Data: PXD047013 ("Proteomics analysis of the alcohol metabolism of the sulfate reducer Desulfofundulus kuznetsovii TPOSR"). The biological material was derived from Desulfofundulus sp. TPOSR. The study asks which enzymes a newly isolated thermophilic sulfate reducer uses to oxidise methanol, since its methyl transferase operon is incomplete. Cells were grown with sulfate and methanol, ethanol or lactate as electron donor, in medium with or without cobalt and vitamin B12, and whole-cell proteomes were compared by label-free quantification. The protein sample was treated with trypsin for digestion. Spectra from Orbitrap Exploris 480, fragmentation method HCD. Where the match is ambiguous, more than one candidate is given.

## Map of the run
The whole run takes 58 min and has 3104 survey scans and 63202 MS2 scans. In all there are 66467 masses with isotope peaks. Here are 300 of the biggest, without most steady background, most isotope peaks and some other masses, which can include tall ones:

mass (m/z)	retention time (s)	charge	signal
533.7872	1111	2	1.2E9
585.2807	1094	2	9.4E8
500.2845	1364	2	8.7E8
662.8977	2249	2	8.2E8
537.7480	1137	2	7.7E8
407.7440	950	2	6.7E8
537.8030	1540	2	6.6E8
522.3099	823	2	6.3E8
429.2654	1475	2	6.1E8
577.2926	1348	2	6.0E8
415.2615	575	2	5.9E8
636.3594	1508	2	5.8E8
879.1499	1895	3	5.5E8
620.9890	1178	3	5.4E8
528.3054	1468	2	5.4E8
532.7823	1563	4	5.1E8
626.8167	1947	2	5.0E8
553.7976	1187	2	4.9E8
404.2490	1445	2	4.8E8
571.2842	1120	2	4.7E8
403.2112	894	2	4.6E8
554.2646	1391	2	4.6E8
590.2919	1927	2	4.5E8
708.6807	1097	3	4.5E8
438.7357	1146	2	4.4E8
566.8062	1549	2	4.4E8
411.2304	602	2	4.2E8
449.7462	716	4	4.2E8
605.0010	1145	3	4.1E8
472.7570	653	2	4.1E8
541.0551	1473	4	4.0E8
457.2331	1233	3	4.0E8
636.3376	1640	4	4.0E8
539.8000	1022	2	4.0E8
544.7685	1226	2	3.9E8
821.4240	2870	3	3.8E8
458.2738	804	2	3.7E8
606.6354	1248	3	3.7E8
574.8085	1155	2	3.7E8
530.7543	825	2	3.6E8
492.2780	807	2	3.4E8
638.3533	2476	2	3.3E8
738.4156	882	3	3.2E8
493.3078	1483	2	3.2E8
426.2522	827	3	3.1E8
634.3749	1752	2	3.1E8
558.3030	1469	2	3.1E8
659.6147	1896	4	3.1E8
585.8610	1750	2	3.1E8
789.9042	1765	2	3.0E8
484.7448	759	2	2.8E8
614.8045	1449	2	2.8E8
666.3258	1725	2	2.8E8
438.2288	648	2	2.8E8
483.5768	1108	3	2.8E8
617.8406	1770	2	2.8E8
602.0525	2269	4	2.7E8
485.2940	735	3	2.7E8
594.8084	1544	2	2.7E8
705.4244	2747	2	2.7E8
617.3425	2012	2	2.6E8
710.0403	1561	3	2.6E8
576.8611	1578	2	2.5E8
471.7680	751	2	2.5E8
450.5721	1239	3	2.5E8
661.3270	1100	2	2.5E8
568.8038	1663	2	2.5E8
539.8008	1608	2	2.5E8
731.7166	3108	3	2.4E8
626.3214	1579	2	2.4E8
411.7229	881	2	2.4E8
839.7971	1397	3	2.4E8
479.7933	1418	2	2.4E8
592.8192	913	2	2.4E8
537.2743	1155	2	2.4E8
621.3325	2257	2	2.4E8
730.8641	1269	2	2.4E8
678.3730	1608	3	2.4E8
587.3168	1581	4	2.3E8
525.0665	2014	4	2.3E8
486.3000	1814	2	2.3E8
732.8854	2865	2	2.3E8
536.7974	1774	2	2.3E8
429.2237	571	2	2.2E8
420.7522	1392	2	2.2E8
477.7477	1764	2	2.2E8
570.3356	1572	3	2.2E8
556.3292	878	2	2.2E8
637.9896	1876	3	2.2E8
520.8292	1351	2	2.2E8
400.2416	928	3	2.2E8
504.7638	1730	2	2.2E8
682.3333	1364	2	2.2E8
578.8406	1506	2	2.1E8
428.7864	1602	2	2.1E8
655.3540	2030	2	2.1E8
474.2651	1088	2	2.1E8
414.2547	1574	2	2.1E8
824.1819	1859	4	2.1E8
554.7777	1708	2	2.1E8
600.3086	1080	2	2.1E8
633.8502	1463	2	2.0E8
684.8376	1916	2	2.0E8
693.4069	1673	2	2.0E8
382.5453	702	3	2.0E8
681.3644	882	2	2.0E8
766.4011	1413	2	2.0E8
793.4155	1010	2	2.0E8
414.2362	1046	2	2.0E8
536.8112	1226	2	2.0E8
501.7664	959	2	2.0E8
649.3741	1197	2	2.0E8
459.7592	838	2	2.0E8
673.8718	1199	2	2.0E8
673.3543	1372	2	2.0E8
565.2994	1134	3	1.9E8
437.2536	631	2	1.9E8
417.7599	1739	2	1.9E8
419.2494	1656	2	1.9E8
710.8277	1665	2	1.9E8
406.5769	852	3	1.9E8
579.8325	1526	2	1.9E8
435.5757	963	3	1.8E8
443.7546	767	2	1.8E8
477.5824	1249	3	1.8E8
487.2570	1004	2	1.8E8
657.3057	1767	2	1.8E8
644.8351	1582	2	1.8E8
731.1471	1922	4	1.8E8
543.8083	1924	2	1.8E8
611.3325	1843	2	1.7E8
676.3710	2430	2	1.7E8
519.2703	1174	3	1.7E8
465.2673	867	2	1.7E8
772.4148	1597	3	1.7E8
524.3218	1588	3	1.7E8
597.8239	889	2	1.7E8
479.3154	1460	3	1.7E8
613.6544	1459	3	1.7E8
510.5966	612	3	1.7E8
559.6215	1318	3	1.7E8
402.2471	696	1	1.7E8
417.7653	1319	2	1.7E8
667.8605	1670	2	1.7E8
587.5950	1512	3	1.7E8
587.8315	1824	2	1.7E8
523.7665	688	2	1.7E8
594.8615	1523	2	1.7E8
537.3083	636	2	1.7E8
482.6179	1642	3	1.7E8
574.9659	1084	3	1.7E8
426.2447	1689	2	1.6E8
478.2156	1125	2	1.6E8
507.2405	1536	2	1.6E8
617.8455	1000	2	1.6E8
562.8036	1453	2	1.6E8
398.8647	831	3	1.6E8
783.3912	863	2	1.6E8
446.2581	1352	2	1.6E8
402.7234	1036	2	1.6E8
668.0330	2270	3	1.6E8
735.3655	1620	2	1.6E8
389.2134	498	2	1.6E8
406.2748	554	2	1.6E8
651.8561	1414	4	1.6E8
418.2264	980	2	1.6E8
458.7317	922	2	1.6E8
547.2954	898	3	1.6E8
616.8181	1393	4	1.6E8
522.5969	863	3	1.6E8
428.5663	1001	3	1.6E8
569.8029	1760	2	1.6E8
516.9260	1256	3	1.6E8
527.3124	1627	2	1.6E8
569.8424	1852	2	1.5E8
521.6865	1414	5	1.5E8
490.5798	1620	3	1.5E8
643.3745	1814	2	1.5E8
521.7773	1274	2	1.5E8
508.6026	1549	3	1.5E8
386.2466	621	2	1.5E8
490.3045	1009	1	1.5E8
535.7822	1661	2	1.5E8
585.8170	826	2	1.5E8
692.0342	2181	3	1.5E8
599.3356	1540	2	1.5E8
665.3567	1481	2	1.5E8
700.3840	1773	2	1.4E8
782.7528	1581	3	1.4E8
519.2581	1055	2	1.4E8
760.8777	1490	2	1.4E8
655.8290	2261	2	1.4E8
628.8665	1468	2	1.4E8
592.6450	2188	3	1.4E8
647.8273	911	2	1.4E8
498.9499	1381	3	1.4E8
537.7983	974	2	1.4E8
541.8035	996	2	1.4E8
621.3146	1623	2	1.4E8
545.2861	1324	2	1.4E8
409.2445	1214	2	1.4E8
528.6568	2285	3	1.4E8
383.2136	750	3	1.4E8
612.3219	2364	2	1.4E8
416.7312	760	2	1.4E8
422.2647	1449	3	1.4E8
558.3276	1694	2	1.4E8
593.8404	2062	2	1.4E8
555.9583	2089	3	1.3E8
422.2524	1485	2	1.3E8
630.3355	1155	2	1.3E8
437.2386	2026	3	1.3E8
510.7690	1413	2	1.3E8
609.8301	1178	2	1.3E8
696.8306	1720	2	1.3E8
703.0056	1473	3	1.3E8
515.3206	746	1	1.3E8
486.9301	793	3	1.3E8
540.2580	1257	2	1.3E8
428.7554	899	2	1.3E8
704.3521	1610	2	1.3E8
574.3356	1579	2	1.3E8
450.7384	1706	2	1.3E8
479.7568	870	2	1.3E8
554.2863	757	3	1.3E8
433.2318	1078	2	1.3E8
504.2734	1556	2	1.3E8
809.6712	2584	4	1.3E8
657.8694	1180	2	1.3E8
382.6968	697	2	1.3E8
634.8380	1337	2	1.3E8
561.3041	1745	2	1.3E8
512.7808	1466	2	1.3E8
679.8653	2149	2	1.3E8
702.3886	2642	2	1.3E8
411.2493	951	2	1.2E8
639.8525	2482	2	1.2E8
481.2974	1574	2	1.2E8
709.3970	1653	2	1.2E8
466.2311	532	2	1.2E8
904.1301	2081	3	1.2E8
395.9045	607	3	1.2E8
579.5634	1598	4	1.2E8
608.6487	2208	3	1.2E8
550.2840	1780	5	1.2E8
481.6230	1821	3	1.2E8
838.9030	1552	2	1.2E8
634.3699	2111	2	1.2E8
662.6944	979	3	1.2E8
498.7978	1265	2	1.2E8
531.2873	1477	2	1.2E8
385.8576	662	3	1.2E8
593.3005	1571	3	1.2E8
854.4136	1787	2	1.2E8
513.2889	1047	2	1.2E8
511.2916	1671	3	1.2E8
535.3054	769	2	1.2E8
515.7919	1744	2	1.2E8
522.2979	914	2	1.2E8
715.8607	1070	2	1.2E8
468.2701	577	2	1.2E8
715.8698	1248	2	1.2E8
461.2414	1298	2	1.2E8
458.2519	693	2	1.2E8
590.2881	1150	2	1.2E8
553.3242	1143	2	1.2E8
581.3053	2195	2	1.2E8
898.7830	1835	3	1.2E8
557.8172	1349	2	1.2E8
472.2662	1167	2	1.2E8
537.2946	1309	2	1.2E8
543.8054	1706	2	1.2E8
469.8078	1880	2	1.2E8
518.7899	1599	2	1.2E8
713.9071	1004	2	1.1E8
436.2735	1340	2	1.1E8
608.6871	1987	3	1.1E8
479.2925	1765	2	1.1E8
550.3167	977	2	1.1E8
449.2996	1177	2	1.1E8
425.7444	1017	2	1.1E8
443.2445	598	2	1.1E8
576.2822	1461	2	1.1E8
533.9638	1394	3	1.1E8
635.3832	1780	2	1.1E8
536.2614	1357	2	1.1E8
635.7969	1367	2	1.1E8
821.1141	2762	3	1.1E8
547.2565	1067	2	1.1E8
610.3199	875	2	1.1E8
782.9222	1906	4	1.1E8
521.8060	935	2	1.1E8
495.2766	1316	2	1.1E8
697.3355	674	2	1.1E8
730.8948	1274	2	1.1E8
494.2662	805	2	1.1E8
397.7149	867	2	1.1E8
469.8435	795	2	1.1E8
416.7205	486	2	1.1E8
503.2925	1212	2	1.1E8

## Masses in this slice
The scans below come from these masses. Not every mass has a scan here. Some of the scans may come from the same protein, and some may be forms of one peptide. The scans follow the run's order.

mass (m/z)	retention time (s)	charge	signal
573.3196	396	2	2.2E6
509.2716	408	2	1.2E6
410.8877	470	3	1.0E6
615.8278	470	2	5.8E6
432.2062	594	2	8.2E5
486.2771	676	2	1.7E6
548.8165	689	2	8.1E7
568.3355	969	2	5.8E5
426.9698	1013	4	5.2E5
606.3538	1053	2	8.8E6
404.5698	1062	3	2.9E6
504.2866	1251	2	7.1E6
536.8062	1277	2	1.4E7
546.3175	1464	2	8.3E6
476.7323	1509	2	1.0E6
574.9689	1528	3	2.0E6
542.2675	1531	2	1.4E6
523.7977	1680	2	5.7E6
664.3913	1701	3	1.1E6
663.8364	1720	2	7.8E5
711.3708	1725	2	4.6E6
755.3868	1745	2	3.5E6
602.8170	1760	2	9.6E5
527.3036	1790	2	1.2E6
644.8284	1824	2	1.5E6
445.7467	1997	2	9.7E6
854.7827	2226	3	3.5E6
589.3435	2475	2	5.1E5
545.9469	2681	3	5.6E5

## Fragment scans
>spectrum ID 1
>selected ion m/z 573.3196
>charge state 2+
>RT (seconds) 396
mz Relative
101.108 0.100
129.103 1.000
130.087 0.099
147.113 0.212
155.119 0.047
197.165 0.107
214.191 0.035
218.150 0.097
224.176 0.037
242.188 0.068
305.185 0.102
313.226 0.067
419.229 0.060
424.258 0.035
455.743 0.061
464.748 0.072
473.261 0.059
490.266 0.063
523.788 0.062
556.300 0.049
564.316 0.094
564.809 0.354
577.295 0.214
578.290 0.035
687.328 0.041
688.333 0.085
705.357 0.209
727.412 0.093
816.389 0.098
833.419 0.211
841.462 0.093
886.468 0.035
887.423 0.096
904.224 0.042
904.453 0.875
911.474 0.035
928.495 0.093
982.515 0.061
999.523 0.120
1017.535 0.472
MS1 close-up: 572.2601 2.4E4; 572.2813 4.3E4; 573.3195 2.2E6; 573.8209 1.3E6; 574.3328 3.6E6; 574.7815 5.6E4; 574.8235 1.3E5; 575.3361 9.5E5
Matches:
- KLAQQSANSAK (very strong, 99%)
From: Methyl-accepting chemotaxis protein (MCP) signalling domain-containing protein (SAMN02745219_00169, A0A1M6AJB6, Desulfofundulus thermosubterraneus)
Peaks accounted for:
129.103 y1-H2O
904.453 y9
1017.535 y10
564.809 parent-NH3^2
577.295 y6
147.113 y1
833.419 y8
705.357 y7
999.523 b10
305.185 y3
101.108 a1
130.087 y1-NH3
816.389 y8-NH3
218.150 y2
887.423 y9-NH3
564.316 parent-H2O^2
841.462 b8
727.412 b7
928.495 b9
688.333 y7-NH3
464.748 b9^2
242.188 b2
313.226 b3
490.266 y5
982.515 b10-NH3
455.743 b9-H2O^2
419.229 y4
224.176 b2-H2O
424.258 b4-NH3
214.191 a2
911.474 b9-NH3

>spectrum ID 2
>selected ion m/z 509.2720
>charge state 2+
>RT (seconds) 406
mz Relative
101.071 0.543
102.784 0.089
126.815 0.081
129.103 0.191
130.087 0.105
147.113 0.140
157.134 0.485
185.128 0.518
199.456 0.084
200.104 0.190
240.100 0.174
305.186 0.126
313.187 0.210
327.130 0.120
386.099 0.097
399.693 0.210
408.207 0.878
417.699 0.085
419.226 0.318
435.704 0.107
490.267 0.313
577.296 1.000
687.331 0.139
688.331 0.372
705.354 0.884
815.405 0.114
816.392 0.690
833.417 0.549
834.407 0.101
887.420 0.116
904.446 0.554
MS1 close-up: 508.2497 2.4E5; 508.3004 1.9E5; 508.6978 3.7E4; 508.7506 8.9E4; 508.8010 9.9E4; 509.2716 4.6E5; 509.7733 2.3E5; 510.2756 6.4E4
Against scan 1, the neutral mass is about 128.10 Da lighter. The peaks in common include scan 1's y1, y3, y4, y5, y6, y7, y8 and y9. Moved by the same mass: scan 1's b3 to 185.128 (b2 here).
Matches:
- LAQQSANSAK (very strong, 99%)
From: Methyl-accepting chemotaxis protein (MCP) signalling domain-containing protein (SAMN02745219_00169, A0A1M6AJB6, Desulfofundulus thermosubterraneus)
Peaks accounted for:
577.296 y6
705.354 y7
408.207 y8-H2O^2
816.392 y8-NH3
904.446 y9
833.417 y8
101.071 imm Q
185.128 b2
157.134 a2
688.331 y7-NH3
419.226 y4
490.267 y5
313.187 b3
129.103 y1-H2O
200.104 internal-AQ
147.113 y1
687.331 y7-H2O
305.186 y3
887.420 y9-NH3
815.405 y8-H2O
130.087 y1-NH3

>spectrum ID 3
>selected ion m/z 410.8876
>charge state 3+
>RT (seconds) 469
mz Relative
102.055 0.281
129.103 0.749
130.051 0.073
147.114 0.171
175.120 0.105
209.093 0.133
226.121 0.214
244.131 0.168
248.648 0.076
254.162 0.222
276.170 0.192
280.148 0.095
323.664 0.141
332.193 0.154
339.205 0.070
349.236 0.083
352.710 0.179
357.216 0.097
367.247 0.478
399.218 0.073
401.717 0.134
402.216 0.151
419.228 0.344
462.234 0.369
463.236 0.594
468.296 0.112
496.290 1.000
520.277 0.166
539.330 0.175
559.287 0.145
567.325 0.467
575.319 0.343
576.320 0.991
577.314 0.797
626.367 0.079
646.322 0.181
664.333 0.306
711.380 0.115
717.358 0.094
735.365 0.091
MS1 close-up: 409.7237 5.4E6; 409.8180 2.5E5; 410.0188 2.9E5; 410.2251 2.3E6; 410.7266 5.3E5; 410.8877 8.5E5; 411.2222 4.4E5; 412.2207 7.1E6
Matches:
- RPLEASGTSGQK (very strong, 99%)
From: Maltodextrin phosphorylase (SAMN02745219_00188, A0A1M6AL29, Desulfofundulus thermosubterraneus)
Peaks accounted for:
496.290 b4
129.103 y1-H2O
367.247 b3
567.325 b5
419.228 y4
664.333 y7
102.055 imm E
254.162 b2
646.322 y7-H2O
539.330 a5
147.114 y1
520.277 y5
332.193 y3
559.287 y6-H2O
323.664 y7-H2O^2
711.380 b7
468.296 a4
175.120 b3-H2O^2
280.148 y6-H2O^2
717.358 y8-H2O
735.365 y8
349.236 b3-H2O
248.648 b4^2

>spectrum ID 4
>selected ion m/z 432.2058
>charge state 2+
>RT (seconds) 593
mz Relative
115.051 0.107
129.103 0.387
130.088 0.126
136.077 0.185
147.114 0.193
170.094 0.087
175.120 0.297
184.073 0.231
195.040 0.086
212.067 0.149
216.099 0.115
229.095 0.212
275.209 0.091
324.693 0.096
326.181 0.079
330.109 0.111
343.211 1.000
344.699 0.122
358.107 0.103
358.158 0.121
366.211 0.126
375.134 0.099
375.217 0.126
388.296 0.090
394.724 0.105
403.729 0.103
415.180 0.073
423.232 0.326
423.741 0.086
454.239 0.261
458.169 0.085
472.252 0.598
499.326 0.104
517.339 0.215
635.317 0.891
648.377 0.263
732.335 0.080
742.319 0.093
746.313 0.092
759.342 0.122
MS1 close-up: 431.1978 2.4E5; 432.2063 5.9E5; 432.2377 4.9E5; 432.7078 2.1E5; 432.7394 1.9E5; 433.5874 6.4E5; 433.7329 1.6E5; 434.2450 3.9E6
Matches:
- NNYEPAR (very strong, 99%)
From: Maltodextrin phosphorylase (SAMN02745219_00188, A0A1M6AL29, Desulfofundulus thermosubterraneus)
Peaks accounted for:
343.211 y3
635.317 y5
472.252 y4
175.120 y1
454.239 y4-H2O
229.095 b2
136.077 imm Y
212.067 b2-NH3
375.134 b3-NH3
732.335 y6-NH3
326.181 y3-NH3

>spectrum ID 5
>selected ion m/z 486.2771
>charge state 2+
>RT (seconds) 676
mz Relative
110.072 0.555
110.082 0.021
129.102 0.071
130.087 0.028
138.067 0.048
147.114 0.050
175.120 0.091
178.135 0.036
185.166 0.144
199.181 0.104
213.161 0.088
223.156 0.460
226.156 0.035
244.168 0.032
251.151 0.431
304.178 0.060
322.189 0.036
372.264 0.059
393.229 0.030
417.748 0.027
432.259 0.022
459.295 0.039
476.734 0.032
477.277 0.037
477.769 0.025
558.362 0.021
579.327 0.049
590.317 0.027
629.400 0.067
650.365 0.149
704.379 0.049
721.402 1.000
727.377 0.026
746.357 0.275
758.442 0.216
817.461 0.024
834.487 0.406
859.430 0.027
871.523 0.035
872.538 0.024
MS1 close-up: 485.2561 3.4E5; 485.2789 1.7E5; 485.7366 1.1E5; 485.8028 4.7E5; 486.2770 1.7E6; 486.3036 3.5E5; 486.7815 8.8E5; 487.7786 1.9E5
Matches:
- HLAAFKER (very strong, 99%)
From: Maltodextrin phosphorylase (SAMN02745219_00188, A0A1M6AL29, Desulfofundulus thermosubterraneus)
Peaks accounted for:
721.402 y6
110.072 imm H
223.156 a2
251.151 b2
834.487 y7
650.365 y5
175.120 y1
304.178 b3-H2O
579.327 y4
704.379 y6-NH3
322.189 b3
393.229 b4
417.748 y7^2
477.769 parent-NH3^2
817.461 y7-NH3
432.259 y3

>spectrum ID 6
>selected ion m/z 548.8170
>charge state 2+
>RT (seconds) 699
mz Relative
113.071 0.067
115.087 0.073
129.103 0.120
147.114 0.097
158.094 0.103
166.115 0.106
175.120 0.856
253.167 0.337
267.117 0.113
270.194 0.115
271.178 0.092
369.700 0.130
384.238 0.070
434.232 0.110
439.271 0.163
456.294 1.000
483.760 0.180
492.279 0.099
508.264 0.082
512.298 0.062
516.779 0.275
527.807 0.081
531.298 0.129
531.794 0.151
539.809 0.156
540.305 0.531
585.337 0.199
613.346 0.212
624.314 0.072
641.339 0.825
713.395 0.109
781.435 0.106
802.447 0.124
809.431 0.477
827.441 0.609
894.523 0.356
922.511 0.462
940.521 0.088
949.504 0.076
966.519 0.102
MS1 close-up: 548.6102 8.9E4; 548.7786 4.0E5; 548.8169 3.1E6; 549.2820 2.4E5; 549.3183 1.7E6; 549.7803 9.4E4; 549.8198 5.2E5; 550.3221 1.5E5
Matches:
- LRNQEPALR (very strong, 99%)
From: Maltodextrin phosphorylase (SAMN02745219_00188, A0A1M6AL29, Desulfofundulus thermosubterraneus)
Peaks accounted for:
456.294 y4
175.120 y1
641.339 b5
827.441 y7
540.305 parent-NH3^2
809.431 b7
922.511 b8
894.523 a8
253.167 b2-NH3
613.346 a5
585.337 y5
483.760 y8-NH3^2
439.271 y4-NH3
539.809 parent-H2O^2
369.700 b6^2
270.194 b2
713.395 y6
781.435 a7
158.094 y1-NH3
966.519 y8-NH3
492.279 y8^2
271.178 y2-NH3
624.314 b5-NH3
384.238 b3
512.298 b4

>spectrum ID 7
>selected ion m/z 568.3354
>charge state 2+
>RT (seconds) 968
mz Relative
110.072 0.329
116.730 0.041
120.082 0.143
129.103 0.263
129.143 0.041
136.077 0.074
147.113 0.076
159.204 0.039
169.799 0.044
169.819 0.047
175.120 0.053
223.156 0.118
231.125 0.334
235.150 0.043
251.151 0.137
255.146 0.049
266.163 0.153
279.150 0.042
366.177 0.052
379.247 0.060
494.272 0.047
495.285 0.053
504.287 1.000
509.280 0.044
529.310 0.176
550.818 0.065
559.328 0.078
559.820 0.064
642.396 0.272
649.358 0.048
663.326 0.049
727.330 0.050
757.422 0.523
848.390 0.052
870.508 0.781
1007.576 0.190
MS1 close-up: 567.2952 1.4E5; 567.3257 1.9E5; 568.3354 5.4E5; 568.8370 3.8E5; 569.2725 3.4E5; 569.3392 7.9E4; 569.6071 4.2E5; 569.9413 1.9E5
Matches:
- KHLDIGLSPR (very strong, 99%)
From: Methyl-accepting chemotaxis protein (MCP) signalling domain-containing protein (SAMN02745219_00169, A0A1M6AJB6, Desulfofundulus thermosubterraneus)
Peaks accounted for:
504.287 y9^2
870.508 y8
757.422 y7
110.072 imm H
642.396 y6
1007.576 y9
529.310 y5
266.163 b2
251.151 internal-HL
223.156 internal-HL-CO
559.328 parent-H2O^2
559.820 parent-NH3^2
379.247 b3
175.120 y1
495.285 y9-H2O^2
366.177 internal-HLD
255.146 y2-NH3
494.272 b4

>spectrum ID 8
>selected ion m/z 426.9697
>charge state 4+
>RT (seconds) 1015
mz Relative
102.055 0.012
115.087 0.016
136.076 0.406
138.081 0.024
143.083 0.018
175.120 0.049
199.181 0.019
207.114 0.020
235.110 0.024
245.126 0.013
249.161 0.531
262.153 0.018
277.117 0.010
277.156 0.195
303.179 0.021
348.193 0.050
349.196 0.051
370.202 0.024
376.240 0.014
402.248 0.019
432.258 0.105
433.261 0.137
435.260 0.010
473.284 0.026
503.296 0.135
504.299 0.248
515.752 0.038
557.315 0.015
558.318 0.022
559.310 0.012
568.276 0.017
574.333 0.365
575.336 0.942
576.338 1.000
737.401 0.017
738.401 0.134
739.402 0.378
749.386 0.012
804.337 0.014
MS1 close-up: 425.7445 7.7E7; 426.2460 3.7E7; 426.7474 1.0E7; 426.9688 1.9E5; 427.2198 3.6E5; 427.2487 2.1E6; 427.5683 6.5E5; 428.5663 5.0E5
Matches:
- ILIEHHGDDMAAVQR (strong, 90%)
From: Methyl-accepting chemotaxis protein (MCP) signalling domain-containing protein (SAMN02745219_00169, A0A1M6AJB6, Desulfofundulus thermosubterraneus)
Peaks accounted for:
175.120 y1
515.752 b9^2
473.284 y4
303.179 y2
402.248 y3
199.181 a2
102.055 imm E
Another precursor seems to contribute: LYAAGISR/2 at m/z 425.74, with y2 262.153, b2 277.156, b3 348.193, y4 432.258, y5 503.296, y6 574.333, y7 737.401

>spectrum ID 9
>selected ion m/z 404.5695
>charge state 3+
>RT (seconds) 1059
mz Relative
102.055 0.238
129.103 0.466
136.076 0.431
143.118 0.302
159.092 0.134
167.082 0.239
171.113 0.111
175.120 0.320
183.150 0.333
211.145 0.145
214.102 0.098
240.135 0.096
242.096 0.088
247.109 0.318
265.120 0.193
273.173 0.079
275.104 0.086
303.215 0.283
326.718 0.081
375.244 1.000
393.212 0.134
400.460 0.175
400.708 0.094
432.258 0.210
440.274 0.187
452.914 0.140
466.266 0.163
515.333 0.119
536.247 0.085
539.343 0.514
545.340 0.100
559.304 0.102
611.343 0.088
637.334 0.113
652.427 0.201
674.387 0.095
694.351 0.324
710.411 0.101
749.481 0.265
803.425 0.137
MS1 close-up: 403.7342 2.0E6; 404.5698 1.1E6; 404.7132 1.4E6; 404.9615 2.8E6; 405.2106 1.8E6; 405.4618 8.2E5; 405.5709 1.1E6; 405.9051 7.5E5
Matches:
- EYGIPIVHKR (very strong, 99%)
From: UPF0210 protein SAMN02745219_00114 (SAMN02745219_00114, A0A1M6AEU4, Desulfofundulus thermosubterraneus)
Peaks accounted for:
375.244 y6^2
539.343 y4
136.076 imm Y
183.150 internal-IP-CO
175.120 y1
143.118 internal-GI-CO
303.215 y2
749.481 y6
102.055 a1
652.427 y5
265.120 a2
440.274 y3
211.145 internal-IP
171.113 internal-GI
275.104 b2-H2O
326.718 y5^2

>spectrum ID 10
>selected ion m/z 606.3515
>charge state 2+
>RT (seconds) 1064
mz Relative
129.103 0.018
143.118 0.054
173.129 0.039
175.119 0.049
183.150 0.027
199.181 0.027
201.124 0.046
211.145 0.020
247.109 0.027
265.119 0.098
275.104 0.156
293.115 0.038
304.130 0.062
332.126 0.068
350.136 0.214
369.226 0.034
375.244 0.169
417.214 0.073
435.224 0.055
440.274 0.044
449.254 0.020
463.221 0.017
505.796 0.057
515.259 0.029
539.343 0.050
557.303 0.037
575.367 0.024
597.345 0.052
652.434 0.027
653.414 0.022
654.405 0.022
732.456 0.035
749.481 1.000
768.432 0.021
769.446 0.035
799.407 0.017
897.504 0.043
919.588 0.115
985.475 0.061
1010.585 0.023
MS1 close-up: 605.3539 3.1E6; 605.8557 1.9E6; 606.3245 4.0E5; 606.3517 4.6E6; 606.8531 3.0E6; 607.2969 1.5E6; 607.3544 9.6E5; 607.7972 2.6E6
Same neutral mass as scan 9, at another charge and at about the same time. Shared peaks include that scan's y1, y3, y4, y5, y6 and y6^2.
Matches:
- EYGIPIVHKR (very strong, 99%)
From: UPF0210 protein SAMN02745219_00114 (SAMN02745219_00114, A0A1M6AEU4, Desulfofundulus thermosubterraneus)
Peaks accounted for:
749.481 y6
350.136 b3
375.244 y6^2
275.104 b2-H2O
919.588 y8
265.119 a2
332.126 b3-H2O
435.224 a4
597.345 parent-H2O^2
539.343 y4
175.119 y1
440.274 y3
293.115 b2
732.456 y6-NH3
183.150 internal-IP-CO
652.434 y5
575.367 internal-PIVHK
211.145 internal-IP
463.221 b4

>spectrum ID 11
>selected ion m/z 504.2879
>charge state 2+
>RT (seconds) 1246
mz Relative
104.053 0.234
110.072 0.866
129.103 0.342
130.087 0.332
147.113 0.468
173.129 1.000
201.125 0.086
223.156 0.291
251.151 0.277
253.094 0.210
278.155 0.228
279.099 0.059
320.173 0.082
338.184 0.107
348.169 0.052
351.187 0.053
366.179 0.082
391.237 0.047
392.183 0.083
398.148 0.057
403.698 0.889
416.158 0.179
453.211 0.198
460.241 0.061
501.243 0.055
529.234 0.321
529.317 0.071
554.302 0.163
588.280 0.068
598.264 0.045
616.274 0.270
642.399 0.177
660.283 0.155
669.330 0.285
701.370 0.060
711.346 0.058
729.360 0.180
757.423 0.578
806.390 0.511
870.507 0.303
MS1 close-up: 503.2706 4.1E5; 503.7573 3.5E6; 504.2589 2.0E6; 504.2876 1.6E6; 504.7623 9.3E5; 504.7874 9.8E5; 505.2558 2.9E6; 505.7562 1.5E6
Relative to scan 7, the neutral mass is about 128.10 Da lighter. Recurring here: scan 7's y5, y6, y7 and y8. Moved by the same mass: that scan's b3 to 251.151 (b2 here), b4 to 366.179 (b3 here).
Matches:
- HLDIGLSPR (very strong, 99%)
From: Methyl-accepting chemotaxis protein (MCP) signalling domain-containing protein (SAMN02745219_00169, A0A1M6AJB6, Desulfofundulus thermosubterraneus)
Peaks accounted for:
110.072 imm H
757.423 y7
870.507 y8
223.156 a2
251.151 b2
642.399 y6
338.184 a3
366.179 b3
529.317 y5
348.169 b3-H2O

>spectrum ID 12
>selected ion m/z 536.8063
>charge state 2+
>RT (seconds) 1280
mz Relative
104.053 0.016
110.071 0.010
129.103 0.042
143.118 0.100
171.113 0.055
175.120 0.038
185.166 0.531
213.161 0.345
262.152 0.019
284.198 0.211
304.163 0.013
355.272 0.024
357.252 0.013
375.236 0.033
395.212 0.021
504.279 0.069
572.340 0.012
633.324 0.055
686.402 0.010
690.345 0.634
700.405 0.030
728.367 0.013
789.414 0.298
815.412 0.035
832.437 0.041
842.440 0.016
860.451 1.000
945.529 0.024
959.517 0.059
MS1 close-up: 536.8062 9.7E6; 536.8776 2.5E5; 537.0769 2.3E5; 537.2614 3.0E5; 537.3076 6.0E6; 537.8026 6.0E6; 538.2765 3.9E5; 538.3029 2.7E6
Matches:
- LVAVGEEISR (very strong, 99%)
From: UPF0210 protein SAMN02745219_00114 (SAMN02745219_00114, A0A1M6AEU4, Desulfofundulus thermosubterraneus)
Peaks accounted for:
860.451 y8
690.345 y6
185.166 a2
213.161 b2
789.414 y7
284.198 b3
143.118 internal-VA-CO
504.279 y4
959.517 y9
633.324 y5
171.113 internal-VA
175.120 y1
375.236 y3
395.212 y7^2
262.152 y2
842.440 y8-H2O

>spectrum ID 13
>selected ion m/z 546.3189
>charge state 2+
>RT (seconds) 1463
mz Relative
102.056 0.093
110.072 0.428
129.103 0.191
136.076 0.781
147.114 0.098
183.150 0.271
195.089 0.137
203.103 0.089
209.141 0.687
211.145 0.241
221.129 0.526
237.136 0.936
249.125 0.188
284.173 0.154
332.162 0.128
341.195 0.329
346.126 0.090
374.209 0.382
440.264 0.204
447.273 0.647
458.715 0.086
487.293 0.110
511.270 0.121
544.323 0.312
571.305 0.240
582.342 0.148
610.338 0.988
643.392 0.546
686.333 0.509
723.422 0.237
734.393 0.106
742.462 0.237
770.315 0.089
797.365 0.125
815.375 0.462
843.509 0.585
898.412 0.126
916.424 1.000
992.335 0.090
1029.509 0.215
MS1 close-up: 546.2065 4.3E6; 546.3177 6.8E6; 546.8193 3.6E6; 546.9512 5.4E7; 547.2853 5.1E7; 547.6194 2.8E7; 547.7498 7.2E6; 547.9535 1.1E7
Matches:
- TFTVVAQAVR (strong, 90%)
From: Methyl-accepting chemotaxis protein (MCP) signalling domain-containing protein (SAMN02745219_00169, A0A1M6AJB6, Desulfofundulus thermosubterraneus)
Peaks accounted for:
843.509 y8
643.392 y6
221.129 a2
544.323 y5
742.462 y7
249.125 b2
332.162 b3-H2O
Another precursor seems to contribute: HVPIYITEDMVGHK/3 at m/z 546.95, with y1 147.114, b2 237.136, y2 284.173, y3 341.195, y4 440.264, b4 447.273, y5 571.305, b5 610.338, y6 686.333, b6 723.422, y7 815.375, y8 916.424, y9 1029.509

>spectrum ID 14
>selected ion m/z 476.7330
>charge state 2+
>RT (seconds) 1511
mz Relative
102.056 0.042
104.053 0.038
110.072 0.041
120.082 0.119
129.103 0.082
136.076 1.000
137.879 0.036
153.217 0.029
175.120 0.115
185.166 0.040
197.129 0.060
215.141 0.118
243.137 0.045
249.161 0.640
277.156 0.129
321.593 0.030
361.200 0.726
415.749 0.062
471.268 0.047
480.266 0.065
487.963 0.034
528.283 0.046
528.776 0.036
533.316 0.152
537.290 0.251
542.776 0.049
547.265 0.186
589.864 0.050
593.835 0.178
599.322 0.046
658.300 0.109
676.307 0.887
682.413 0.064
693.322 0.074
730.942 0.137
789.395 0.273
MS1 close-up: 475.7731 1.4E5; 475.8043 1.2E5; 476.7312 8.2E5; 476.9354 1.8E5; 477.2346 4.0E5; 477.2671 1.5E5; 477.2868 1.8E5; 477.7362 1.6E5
Matches:
- YLEADWR (very strong, 99%)
From: Maltodextrin phosphorylase (SAMN02745219_00188, A0A1M6AL29, Desulfofundulus thermosubterraneus)
Peaks accounted for:
136.076 imm Y
676.307 y5
361.200 y2
249.161 a2
789.395 y6
547.265 y4
277.156 b2
215.141 internal-LE-CO
175.120 y1
658.300 y5-H2O
243.137 internal-LE
102.056 imm E

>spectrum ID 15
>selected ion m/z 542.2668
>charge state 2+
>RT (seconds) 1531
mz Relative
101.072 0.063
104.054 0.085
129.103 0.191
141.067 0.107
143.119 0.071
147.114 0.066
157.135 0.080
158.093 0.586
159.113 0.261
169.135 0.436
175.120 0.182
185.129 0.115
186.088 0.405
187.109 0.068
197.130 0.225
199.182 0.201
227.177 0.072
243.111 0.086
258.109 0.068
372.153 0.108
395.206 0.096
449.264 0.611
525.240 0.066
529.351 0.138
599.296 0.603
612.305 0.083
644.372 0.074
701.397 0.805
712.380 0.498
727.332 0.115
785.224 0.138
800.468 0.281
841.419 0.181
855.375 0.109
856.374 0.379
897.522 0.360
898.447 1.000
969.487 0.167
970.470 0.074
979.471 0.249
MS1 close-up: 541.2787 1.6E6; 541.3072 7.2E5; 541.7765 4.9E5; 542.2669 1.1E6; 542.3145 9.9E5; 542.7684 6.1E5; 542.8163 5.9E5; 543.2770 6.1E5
Matches:
- NAGELGFGYR (very strong, 99%)
From: UDP-N-acetylenolpyruvoylglucosamine reductase (murB, A0A1M6CCY3, Desulfofundulus thermosubterraneus)
Peaks accounted for:
898.447 y8
599.296 y5
158.093 a2
712.380 y6
186.088 b2
175.120 y1
841.419 y7
969.487 y9
372.153 b4
395.206 y3
243.111 b3
258.109 internal-AGE

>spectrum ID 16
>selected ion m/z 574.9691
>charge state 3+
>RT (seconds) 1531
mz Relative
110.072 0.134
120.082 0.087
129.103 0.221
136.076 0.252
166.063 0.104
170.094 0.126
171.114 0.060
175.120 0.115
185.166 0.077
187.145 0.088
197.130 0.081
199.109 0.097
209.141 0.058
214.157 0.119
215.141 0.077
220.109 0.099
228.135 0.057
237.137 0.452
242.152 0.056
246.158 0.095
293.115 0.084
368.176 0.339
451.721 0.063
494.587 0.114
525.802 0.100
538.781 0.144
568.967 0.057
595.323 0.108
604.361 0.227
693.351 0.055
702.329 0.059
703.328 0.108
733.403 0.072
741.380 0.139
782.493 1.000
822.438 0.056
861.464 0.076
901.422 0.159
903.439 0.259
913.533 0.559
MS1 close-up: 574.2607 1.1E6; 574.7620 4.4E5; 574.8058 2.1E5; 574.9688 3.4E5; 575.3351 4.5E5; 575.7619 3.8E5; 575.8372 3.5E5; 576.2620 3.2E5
Matches:
- QIYELTNQEPFKGR (very strong, 99%)
From: Maltodextrin phosphorylase (SAMN02745219_00188, A0A1M6AL29, Desulfofundulus thermosubterraneus)
Peaks accounted for:
136.076 imm Y
604.361 y5
538.781 y9^2
741.380 y12^2
214.157 a2
175.120 y1
494.587 y12^3
595.323 y10^2
120.082 imm F
861.464 y7
733.403 y6
568.967 parent-H2O^3
242.152 b2

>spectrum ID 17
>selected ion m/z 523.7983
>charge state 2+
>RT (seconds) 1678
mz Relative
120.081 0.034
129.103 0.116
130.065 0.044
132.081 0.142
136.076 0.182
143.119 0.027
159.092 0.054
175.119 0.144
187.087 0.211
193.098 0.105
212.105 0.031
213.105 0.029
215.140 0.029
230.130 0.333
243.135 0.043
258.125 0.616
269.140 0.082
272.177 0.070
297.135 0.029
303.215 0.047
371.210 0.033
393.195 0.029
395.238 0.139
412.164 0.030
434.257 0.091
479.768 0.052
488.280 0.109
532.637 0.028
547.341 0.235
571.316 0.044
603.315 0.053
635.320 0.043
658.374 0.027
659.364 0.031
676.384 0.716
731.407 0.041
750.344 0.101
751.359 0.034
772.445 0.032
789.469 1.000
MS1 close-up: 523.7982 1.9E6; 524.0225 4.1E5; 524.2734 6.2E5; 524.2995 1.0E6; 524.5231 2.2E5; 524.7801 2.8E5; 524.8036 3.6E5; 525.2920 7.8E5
Matches:
- AWIELMKR (very strong, 99%)
From: Maltodextrin phosphorylase (SAMN02745219_00188, A0A1M6AL29, Desulfofundulus thermosubterraneus)
Peaks accounted for:
789.469 y6
676.384 y5
258.125 b2
230.130 a2
547.341 y4
175.119 y1
395.238 y6^2
488.280 y7^2
434.257 y3
159.092 imm W
479.768 y7-NH3^2
303.215 y2
243.135 internal-IE
371.210 b3
772.445 y6-NH3
659.364 y5-NH3
215.140 internal-IE-CO
658.374 y5-H2O

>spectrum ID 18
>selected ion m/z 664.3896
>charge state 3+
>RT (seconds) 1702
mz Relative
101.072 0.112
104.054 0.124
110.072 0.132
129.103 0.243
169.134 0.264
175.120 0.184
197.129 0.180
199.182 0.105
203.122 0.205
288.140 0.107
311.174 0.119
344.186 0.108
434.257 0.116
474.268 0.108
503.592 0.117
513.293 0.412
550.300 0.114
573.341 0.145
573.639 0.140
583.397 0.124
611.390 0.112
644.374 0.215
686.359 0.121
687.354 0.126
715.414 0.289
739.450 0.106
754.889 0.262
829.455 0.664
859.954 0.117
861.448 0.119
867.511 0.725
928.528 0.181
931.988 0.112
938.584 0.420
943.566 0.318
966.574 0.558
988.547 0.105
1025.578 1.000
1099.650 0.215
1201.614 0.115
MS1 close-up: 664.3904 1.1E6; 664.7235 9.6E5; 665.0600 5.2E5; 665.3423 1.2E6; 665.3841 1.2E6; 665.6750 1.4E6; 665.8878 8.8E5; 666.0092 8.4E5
Matches:
- IRELVQAGVPVNAAVEAVR (very strong, 99%)
From: Maltodextrin phosphorylase (SAMN02745219_00188, A0A1M6AL29, Desulfofundulus thermosubterraneus)
Peaks accounted for:
1025.578 y10
867.511 b8
829.455 y8
966.574 b9
938.584 a9
513.293 y10^2
715.414 y7
169.134 internal-VP-CO
644.374 y6
175.120 y1
928.528 y9
197.129 internal-VP
573.341 y5
583.397 a5
311.174 internal-PVN
434.257 b8^2
611.390 b5
101.072 imm Q
474.268 y4
739.450 b6

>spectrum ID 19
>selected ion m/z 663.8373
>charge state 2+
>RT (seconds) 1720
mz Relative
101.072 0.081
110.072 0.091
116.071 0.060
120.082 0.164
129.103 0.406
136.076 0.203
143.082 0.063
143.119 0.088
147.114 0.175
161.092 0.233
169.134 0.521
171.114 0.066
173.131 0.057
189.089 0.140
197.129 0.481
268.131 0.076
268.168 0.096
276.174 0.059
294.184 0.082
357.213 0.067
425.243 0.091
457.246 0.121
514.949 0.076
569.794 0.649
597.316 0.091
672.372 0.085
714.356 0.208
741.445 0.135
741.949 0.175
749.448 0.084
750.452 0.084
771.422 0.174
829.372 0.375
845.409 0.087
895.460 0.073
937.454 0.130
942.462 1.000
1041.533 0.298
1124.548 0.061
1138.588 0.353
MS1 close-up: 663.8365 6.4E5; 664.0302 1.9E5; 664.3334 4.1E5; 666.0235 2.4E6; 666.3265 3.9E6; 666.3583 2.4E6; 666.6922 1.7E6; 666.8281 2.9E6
Matches:
- TSPVLDEQYFK (very strong, 99%)
From: Methyl-accepting chemotaxis protein (MCP) signalling domain-containing protein (SAMN02745219_00169, A0A1M6AJB6, Desulfofundulus thermosubterraneus)
Peaks accounted for:
942.462 y7
569.794 y9^2
169.134 internal-PV-CO
197.129 internal-PV
129.103 y1-H2O
829.372 y6
1138.588 y9
1041.533 y8
161.092 a2
714.356 y5
136.076 imm Y
147.114 y1
120.082 imm F
189.089 b2
457.246 y3
425.243 internal-PVLD
294.184 y2
101.072 imm Q
268.131 b3-H2O
276.174 y2-H2O

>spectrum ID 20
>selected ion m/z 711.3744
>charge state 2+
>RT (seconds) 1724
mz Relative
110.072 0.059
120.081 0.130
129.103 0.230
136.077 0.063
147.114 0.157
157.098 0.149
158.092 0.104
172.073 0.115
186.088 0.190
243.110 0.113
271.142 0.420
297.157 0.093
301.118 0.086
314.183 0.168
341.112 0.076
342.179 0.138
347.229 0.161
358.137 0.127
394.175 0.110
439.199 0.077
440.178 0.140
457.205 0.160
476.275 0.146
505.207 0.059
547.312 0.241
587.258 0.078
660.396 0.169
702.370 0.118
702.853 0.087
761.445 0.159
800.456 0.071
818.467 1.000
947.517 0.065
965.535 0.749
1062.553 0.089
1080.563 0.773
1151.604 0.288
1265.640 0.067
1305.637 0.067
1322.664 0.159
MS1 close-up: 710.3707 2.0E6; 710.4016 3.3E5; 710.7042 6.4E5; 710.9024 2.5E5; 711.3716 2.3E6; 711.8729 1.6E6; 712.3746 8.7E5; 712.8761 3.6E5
Matches:
- VGNADFGTLAETVK (very strong, 99%)
From: UPF0210 protein SAMN02745219_00114 (SAMN02745219_00114, A0A1M6AEU4, Desulfofundulus thermosubterraneus)
Peaks accounted for:
818.467 y8
1080.563 y10
965.535 y9
271.142 b3
1151.604 y11
547.312 y5
129.103 a2
186.088 internal-NA
660.396 y6
314.183 a4
347.229 y3
457.205 b5
1322.664 y13
761.445 y7
147.114 y1
157.098 b2
476.275 y4
440.178 b5-NH3
342.179 b4
120.081 imm F
358.137 internal-GNAD
702.370 parent-H2O^2
172.073 internal-GN
243.110 internal-GNA
158.092 internal-NA-CO
1062.553 y10-H2O
702.853 parent-NH3^2
301.118 internal-NAD
439.199 b5-H2O
800.456 y8-H2O
1265.640 y12
1305.637 y13-NH3
947.517 y9-H2O

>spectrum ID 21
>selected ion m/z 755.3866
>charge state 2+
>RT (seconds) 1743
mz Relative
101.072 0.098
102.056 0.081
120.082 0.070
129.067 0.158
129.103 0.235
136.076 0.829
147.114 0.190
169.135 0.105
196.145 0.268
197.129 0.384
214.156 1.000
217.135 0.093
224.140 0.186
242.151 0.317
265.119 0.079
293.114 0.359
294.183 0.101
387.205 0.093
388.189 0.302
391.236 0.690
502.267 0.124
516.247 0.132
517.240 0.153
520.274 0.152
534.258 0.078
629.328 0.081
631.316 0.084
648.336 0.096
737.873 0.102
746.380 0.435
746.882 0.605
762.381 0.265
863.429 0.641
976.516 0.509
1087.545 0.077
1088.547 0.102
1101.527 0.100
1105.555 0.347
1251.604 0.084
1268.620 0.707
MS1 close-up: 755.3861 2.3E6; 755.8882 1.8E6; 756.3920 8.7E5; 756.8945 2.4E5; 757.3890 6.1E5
Relative to scan 16, the neutral mass is about 213.13 Da lighter. The peaks in common include scan 16's b2. Moved by the same mass: that scan's y5 to 391.236 (y3 here), y6 to 520.274 (y4 here), y7 to 648.336 (y5 here).
Matches:
- QIYELTNQEPFK (very strong, 99%)
From: Maltodextrin phosphorylase (SAMN02745219_00188, A0A1M6AL29, Desulfofundulus thermosubterraneus)
Peaks accounted for:
214.156 a2
136.076 imm Y
1268.620 y10
391.236 y3
863.429 y7
746.882 parent-H2O^2 isotope
976.516 y8
746.380 parent-H2O^2
293.114 internal-YE
1105.555 y9
242.151 b2
388.189 b3-NH3
762.381 y6
129.103 y1-H2O
147.114 y1
224.140 b2-H2O
520.274 y4
516.247 b4-H2O
502.267 y4-H2O
1088.547 y9-H2O isotope
294.183 y2
1101.527 b9-H2O
101.072 a1
648.336 y5
387.205 b3-H2O
1251.604 y10-NH3
631.316 y5-NH3
102.056 imm E
629.328 b5-H2O
265.119 internal-YE-CO
534.258 b4
1087.545 y9-H2O
120.082 imm F

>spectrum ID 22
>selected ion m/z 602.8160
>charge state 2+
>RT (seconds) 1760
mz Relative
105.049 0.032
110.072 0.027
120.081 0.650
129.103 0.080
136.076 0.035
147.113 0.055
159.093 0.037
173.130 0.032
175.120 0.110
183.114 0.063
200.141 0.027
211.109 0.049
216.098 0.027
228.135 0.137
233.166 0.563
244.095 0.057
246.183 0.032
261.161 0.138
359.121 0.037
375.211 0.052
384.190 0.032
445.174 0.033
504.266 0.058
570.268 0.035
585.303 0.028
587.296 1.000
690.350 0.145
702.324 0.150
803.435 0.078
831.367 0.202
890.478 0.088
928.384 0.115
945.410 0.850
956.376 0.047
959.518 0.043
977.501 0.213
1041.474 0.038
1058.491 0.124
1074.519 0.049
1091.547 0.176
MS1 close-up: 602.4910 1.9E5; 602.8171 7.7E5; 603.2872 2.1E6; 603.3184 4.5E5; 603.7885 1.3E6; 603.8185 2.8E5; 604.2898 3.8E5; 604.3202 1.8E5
Matches:
- INSSLWEEVK (very strong, 99%)
From: Maltodextrin phosphorylase (SAMN02745219_00188, A0A1M6AL29, Desulfofundulus thermosubterraneus)
Peaks accounted for:
977.501 y8
1091.547 y9
690.350 y5
228.135 b2
890.478 y7
129.103 y1-H2O
803.435 y6
504.266 y4
147.113 y1
1074.519 y9-NH3
211.109 b2-NH3
159.093 imm W
445.174 internal-WEE
246.183 y2
384.190 b4-H2O
200.141 a2
Another precursor seems to contribute: FLNEDPWER/2 at m/z 603.29, with y1 175.120, b2 261.161, y4 587.296, y5 702.324, y6 831.367, y7 945.410, y8 1058.491

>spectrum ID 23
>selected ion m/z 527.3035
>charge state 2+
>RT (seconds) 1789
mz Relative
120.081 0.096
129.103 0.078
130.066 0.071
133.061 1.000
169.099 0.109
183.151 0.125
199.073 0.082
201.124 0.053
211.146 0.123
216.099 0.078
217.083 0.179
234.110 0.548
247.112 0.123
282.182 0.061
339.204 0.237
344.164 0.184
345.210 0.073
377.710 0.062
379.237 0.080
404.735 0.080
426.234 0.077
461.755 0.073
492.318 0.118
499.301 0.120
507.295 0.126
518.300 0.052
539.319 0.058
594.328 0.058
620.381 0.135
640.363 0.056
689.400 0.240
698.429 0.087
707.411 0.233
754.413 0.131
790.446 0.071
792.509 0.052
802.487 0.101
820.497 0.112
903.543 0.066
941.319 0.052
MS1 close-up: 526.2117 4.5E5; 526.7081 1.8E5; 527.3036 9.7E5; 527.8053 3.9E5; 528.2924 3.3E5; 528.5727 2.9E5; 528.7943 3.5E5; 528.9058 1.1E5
Matches:
- IPAPIQSLTN (very strong, 99%)
From: UPF0210 protein SAMN02745219_00114 (SAMN02745219_00114, A0A1M6AEU4, Desulfofundulus thermosubterraneus)
Peaks accounted for:
133.061 y1
234.110 y2
689.400 b7-H2O
339.204 internal-PIQ
707.411 b7
217.083 y2-NH3
620.381 b6
754.413 y7-H2O
507.295 internal-PAPIQ
183.151 a2
211.146 b2
492.318 b5
820.497 b8
169.099 internal-PA
802.487 b8-H2O
379.237 b4
216.099 y2-H2O
426.234 internal-PIQS
903.543 b9-H2O
282.182 b3
594.328 internal-PAPIQS
539.319 internal-PIQSL
201.124 internal-SL
518.300 parent-H2O^2

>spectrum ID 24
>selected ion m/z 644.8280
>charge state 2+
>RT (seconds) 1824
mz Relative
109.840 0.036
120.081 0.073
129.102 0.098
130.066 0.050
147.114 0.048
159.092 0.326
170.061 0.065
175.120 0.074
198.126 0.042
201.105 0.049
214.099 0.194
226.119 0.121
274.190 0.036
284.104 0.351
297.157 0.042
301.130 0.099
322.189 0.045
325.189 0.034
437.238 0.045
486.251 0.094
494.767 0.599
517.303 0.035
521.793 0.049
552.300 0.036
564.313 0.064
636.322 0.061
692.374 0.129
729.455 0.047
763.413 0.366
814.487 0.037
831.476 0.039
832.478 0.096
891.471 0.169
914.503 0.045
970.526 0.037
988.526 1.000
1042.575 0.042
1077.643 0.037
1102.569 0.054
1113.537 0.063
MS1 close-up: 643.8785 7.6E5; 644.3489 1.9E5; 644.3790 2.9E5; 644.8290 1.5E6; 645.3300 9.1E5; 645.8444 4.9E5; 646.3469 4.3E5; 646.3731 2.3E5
Matches:
- WNPQAQELFR (very strong, 99%)
From: Maltodextrin phosphorylase (SAMN02745219_00188, A0A1M6AL29, Desulfofundulus thermosubterraneus)
Peaks accounted for:
988.526 y8
494.767 y8^2
763.413 y6
284.104 b2-NH3
159.092 imm W
891.471 y7
692.374 y5
226.119 internal-PQ
301.130 b2
486.251 y8-NH3^2
175.120 y1
120.081 imm F
564.313 y4
1102.569 y9
437.238 y7-H2O^2
322.189 y2
198.126 internal-PQ-CO
297.157 internal-PQA

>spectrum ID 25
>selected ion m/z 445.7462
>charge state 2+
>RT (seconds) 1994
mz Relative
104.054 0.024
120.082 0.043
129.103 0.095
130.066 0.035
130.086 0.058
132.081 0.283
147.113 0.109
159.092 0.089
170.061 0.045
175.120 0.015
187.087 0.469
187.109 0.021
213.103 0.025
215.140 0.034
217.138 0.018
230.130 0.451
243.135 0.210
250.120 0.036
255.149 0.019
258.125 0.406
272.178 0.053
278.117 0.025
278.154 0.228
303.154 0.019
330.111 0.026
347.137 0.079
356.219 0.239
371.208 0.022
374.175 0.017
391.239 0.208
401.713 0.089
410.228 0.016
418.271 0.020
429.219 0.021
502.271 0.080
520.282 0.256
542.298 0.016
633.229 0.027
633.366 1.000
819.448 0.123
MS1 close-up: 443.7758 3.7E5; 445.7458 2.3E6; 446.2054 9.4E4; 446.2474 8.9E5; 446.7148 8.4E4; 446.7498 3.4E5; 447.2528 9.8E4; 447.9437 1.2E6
Compared with scan 17, the neutral mass is about 156.10 Da lighter. The peaks in common include scan 17's b2 and b3. Shifted by that mass: scan 17's y2 to 147.113 (y1 here), y3 to 278.154 (y2 here), y4 to 391.239 (y3 here), y5 to 520.282 (y4 here), y6 to 633.366 (y5 here).
Matches:
- AWIELMK (very strong, 99%)
From: Maltodextrin phosphorylase (SAMN02745219_00188, A0A1M6AL29, Desulfofundulus thermosubterraneus)
Peaks accounted for:
633.366 y5
230.130 a2
258.125 b2
520.282 y4
356.219 internal-IEL
278.154 y2
243.135 internal-IE
391.239 y3
819.448 y6
147.113 y1
129.103 y1-H2O
159.092 imm W
401.713 y6-NH3^2
502.271 y4-H2O
130.086 y1-NH3
215.140 internal-IE-CO
104.054 imm M
371.208 b3
429.219 internal-WIE
374.175 internal-ELM
542.298 internal-WIEL
410.228 y6^2

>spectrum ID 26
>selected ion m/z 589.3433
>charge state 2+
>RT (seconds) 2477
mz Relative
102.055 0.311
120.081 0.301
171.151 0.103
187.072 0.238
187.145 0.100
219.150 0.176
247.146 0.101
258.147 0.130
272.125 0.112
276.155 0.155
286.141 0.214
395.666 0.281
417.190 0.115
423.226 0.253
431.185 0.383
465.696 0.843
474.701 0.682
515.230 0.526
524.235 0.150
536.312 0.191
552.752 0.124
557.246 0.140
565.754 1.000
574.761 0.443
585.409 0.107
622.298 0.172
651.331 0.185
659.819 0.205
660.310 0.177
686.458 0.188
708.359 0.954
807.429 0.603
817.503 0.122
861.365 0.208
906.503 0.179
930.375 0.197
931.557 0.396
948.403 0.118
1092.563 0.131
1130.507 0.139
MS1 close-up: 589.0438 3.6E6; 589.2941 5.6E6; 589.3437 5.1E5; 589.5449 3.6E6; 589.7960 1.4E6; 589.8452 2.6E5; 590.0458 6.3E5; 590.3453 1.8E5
Matches:
- VFNMTLLALR (strong, 85%)
- something else (very weak, 15%)
From: Maltodextrin phosphorylase (SAMN02745219_00188, A0A1M6AL29, Desulfofundulus thermosubterraneus)
Peaks accounted for:
931.557 y8
120.081 imm F
686.458 y6
219.150 a2
817.503 y7
585.409 y5
247.146 b2

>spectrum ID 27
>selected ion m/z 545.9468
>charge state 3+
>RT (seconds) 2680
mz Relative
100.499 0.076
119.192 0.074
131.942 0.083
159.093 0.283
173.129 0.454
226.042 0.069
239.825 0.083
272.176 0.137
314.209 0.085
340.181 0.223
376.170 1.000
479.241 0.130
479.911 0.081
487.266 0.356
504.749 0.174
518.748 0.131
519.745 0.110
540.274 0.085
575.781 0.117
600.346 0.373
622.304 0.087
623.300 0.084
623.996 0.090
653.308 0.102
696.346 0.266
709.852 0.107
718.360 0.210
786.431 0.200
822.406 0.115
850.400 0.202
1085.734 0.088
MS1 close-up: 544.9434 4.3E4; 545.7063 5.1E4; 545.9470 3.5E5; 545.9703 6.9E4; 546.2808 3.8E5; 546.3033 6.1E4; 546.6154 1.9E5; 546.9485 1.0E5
Matches:
- SLLQGVDVWLNTPR with a calcium ion in place of two protons (+37.947 Da) (unlocalised) (strong, 90%)
From: Maltodextrin phosphorylase (SAMN02745219_00188, A0A1M6AL29, Desulfofundulus thermosubterraneus)
Peaks accounted for:
173.129 a2
600.346 y5
487.266 y4
159.093 imm W
718.360 y12^2
850.400 b8
786.431 y6
272.176 y2
479.241 y12^3
822.406 a8
519.745 y8^2
709.852 y12-NH3^2
653.308 y11-NH3^2
314.209 b3
540.274 parent-NH3^3

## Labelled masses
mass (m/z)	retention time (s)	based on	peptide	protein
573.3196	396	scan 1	KLAQQSANSAK	Methyl-accepting chemotaxis protein (MCP) signalling domain-containing protein (A0A1M6AJB6)
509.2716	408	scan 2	LAQQSANSAK	Methyl-accepting chemotaxis protein (MCP) signalling domain-containing protein (A0A1M6AJB6)
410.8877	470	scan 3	RPLEASGTSGQK	Maltodextrin phosphorylase (A0A1M6AL29)
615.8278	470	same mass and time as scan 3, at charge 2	RPLEASGTSGQK	Maltodextrin phosphorylase (A0A1M6AL29)
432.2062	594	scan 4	NNYEPAR	Maltodextrin phosphorylase (A0A1M6AL29)
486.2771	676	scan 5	HLAAFKER	Maltodextrin phosphorylase (A0A1M6AL29)
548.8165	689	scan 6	LRNQEPALR	Maltodextrin phosphorylase (A0A1M6AL29)
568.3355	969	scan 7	KHLDIGLSPR	Methyl-accepting chemotaxis protein (MCP) signalling domain-containing protein (A0A1M6AJB6)
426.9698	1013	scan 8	ILIEHHGDDMAAVQR	Methyl-accepting chemotaxis protein (MCP) signalling domain-containing protein (A0A1M6AJB6)
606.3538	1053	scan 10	EYGIPIVHKR	UPF0210 protein SAMN02745219_00114 (A0A1M6AEU4)
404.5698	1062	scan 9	EYGIPIVHKR	UPF0210 protein SAMN02745219_00114 (A0A1M6AEU4)
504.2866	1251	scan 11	HLDIGLSPR	Methyl-accepting chemotaxis protein (MCP) signalling domain-containing protein (A0A1M6AJB6)
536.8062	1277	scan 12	LVAVGEEISR	UPF0210 protein SAMN02745219_00114 (A0A1M6AEU4)
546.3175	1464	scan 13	TFTVVAQAVR	Methyl-accepting chemotaxis protein (MCP) signalling domain-containing protein (A0A1M6AJB6)
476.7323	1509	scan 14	YLEADWR	Maltodextrin phosphorylase (A0A1M6AL29)
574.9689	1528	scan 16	QIYELTNQEPFKGR	Maltodextrin phosphorylase (A0A1M6AL29)
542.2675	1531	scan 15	NAGELGFGYR	murB
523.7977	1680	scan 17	AWIELMKR	Maltodextrin phosphorylase (A0A1M6AL29)
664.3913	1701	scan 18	IRELVQAGVPVNAAVEAVR	Maltodextrin phosphorylase (A0A1M6AL29)
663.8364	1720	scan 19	TSPVLDEQYFK	Methyl-accepting chemotaxis protein (MCP) signalling domain-containing protein (A0A1M6AJB6)
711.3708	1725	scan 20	VGNADFGTLAETVK	UPF0210 protein SAMN02745219_00114 (A0A1M6AEU4)
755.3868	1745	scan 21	QIYELTNQEPFK	Maltodextrin phosphorylase (A0A1M6AL29)
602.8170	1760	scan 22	INSSLWEEVK	Maltodextrin phosphorylase (A0A1M6AL29)
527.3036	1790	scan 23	IPAPIQSLTN	UPF0210 protein SAMN02745219_00114 (A0A1M6AEU4)
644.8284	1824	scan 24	WNPQAQELFR	Maltodextrin phosphorylase (A0A1M6AL29)
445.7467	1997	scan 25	AWIELMK	Maltodextrin phosphorylase (A0A1M6AL29)
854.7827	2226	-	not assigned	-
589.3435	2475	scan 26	VFNMTLLALR	Maltodextrin phosphorylase (A0A1M6AL29)
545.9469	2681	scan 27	SLLQGVDVWLNTPR, carrying a calcium ion in place of two protons (+37.947 Da) at an undetermined site	Maltodextrin phosphorylase (A0A1M6AL29)

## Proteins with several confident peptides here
- Scans 1, 2, 7, 8, 11, 13 and 19: 7 peptides of Methyl-accepting chemotaxis protein (MCP) signalling domain-containing protein (SAMN02745219_00169, A0A1M6AJB6, Desulfofundulus thermosubterraneus). These scans cover residues 81-91, 99-108, 124-138 and 207-227 of its 251 residues.
- Scans 3, 4, 5, 6, 14, 16, 17, 18, 21, 22, 24, 25, 26 and 27: 14 peptides of Maltodextrin phosphorylase (SAMN02745219_00188, A0A1M6AL29, Desulfofundulus thermosubterraneus). These scans cover residues 31-40, 42-51, 287-305, 357-366, 424-430, 474-482, 551-564, 578-603, 674-681 and 717-731 of its 867 residues.
- Scans 9, 10, 12, 20 and 23: 4 peptides of UPF0210 protein SAMN02745219_00114 (SAMN02745219_00114, A0A1M6AEU4, Desulfofundulus thermosubterraneus). These scans cover residues 56-75, 231-244 and 443-452 of its 452 residues.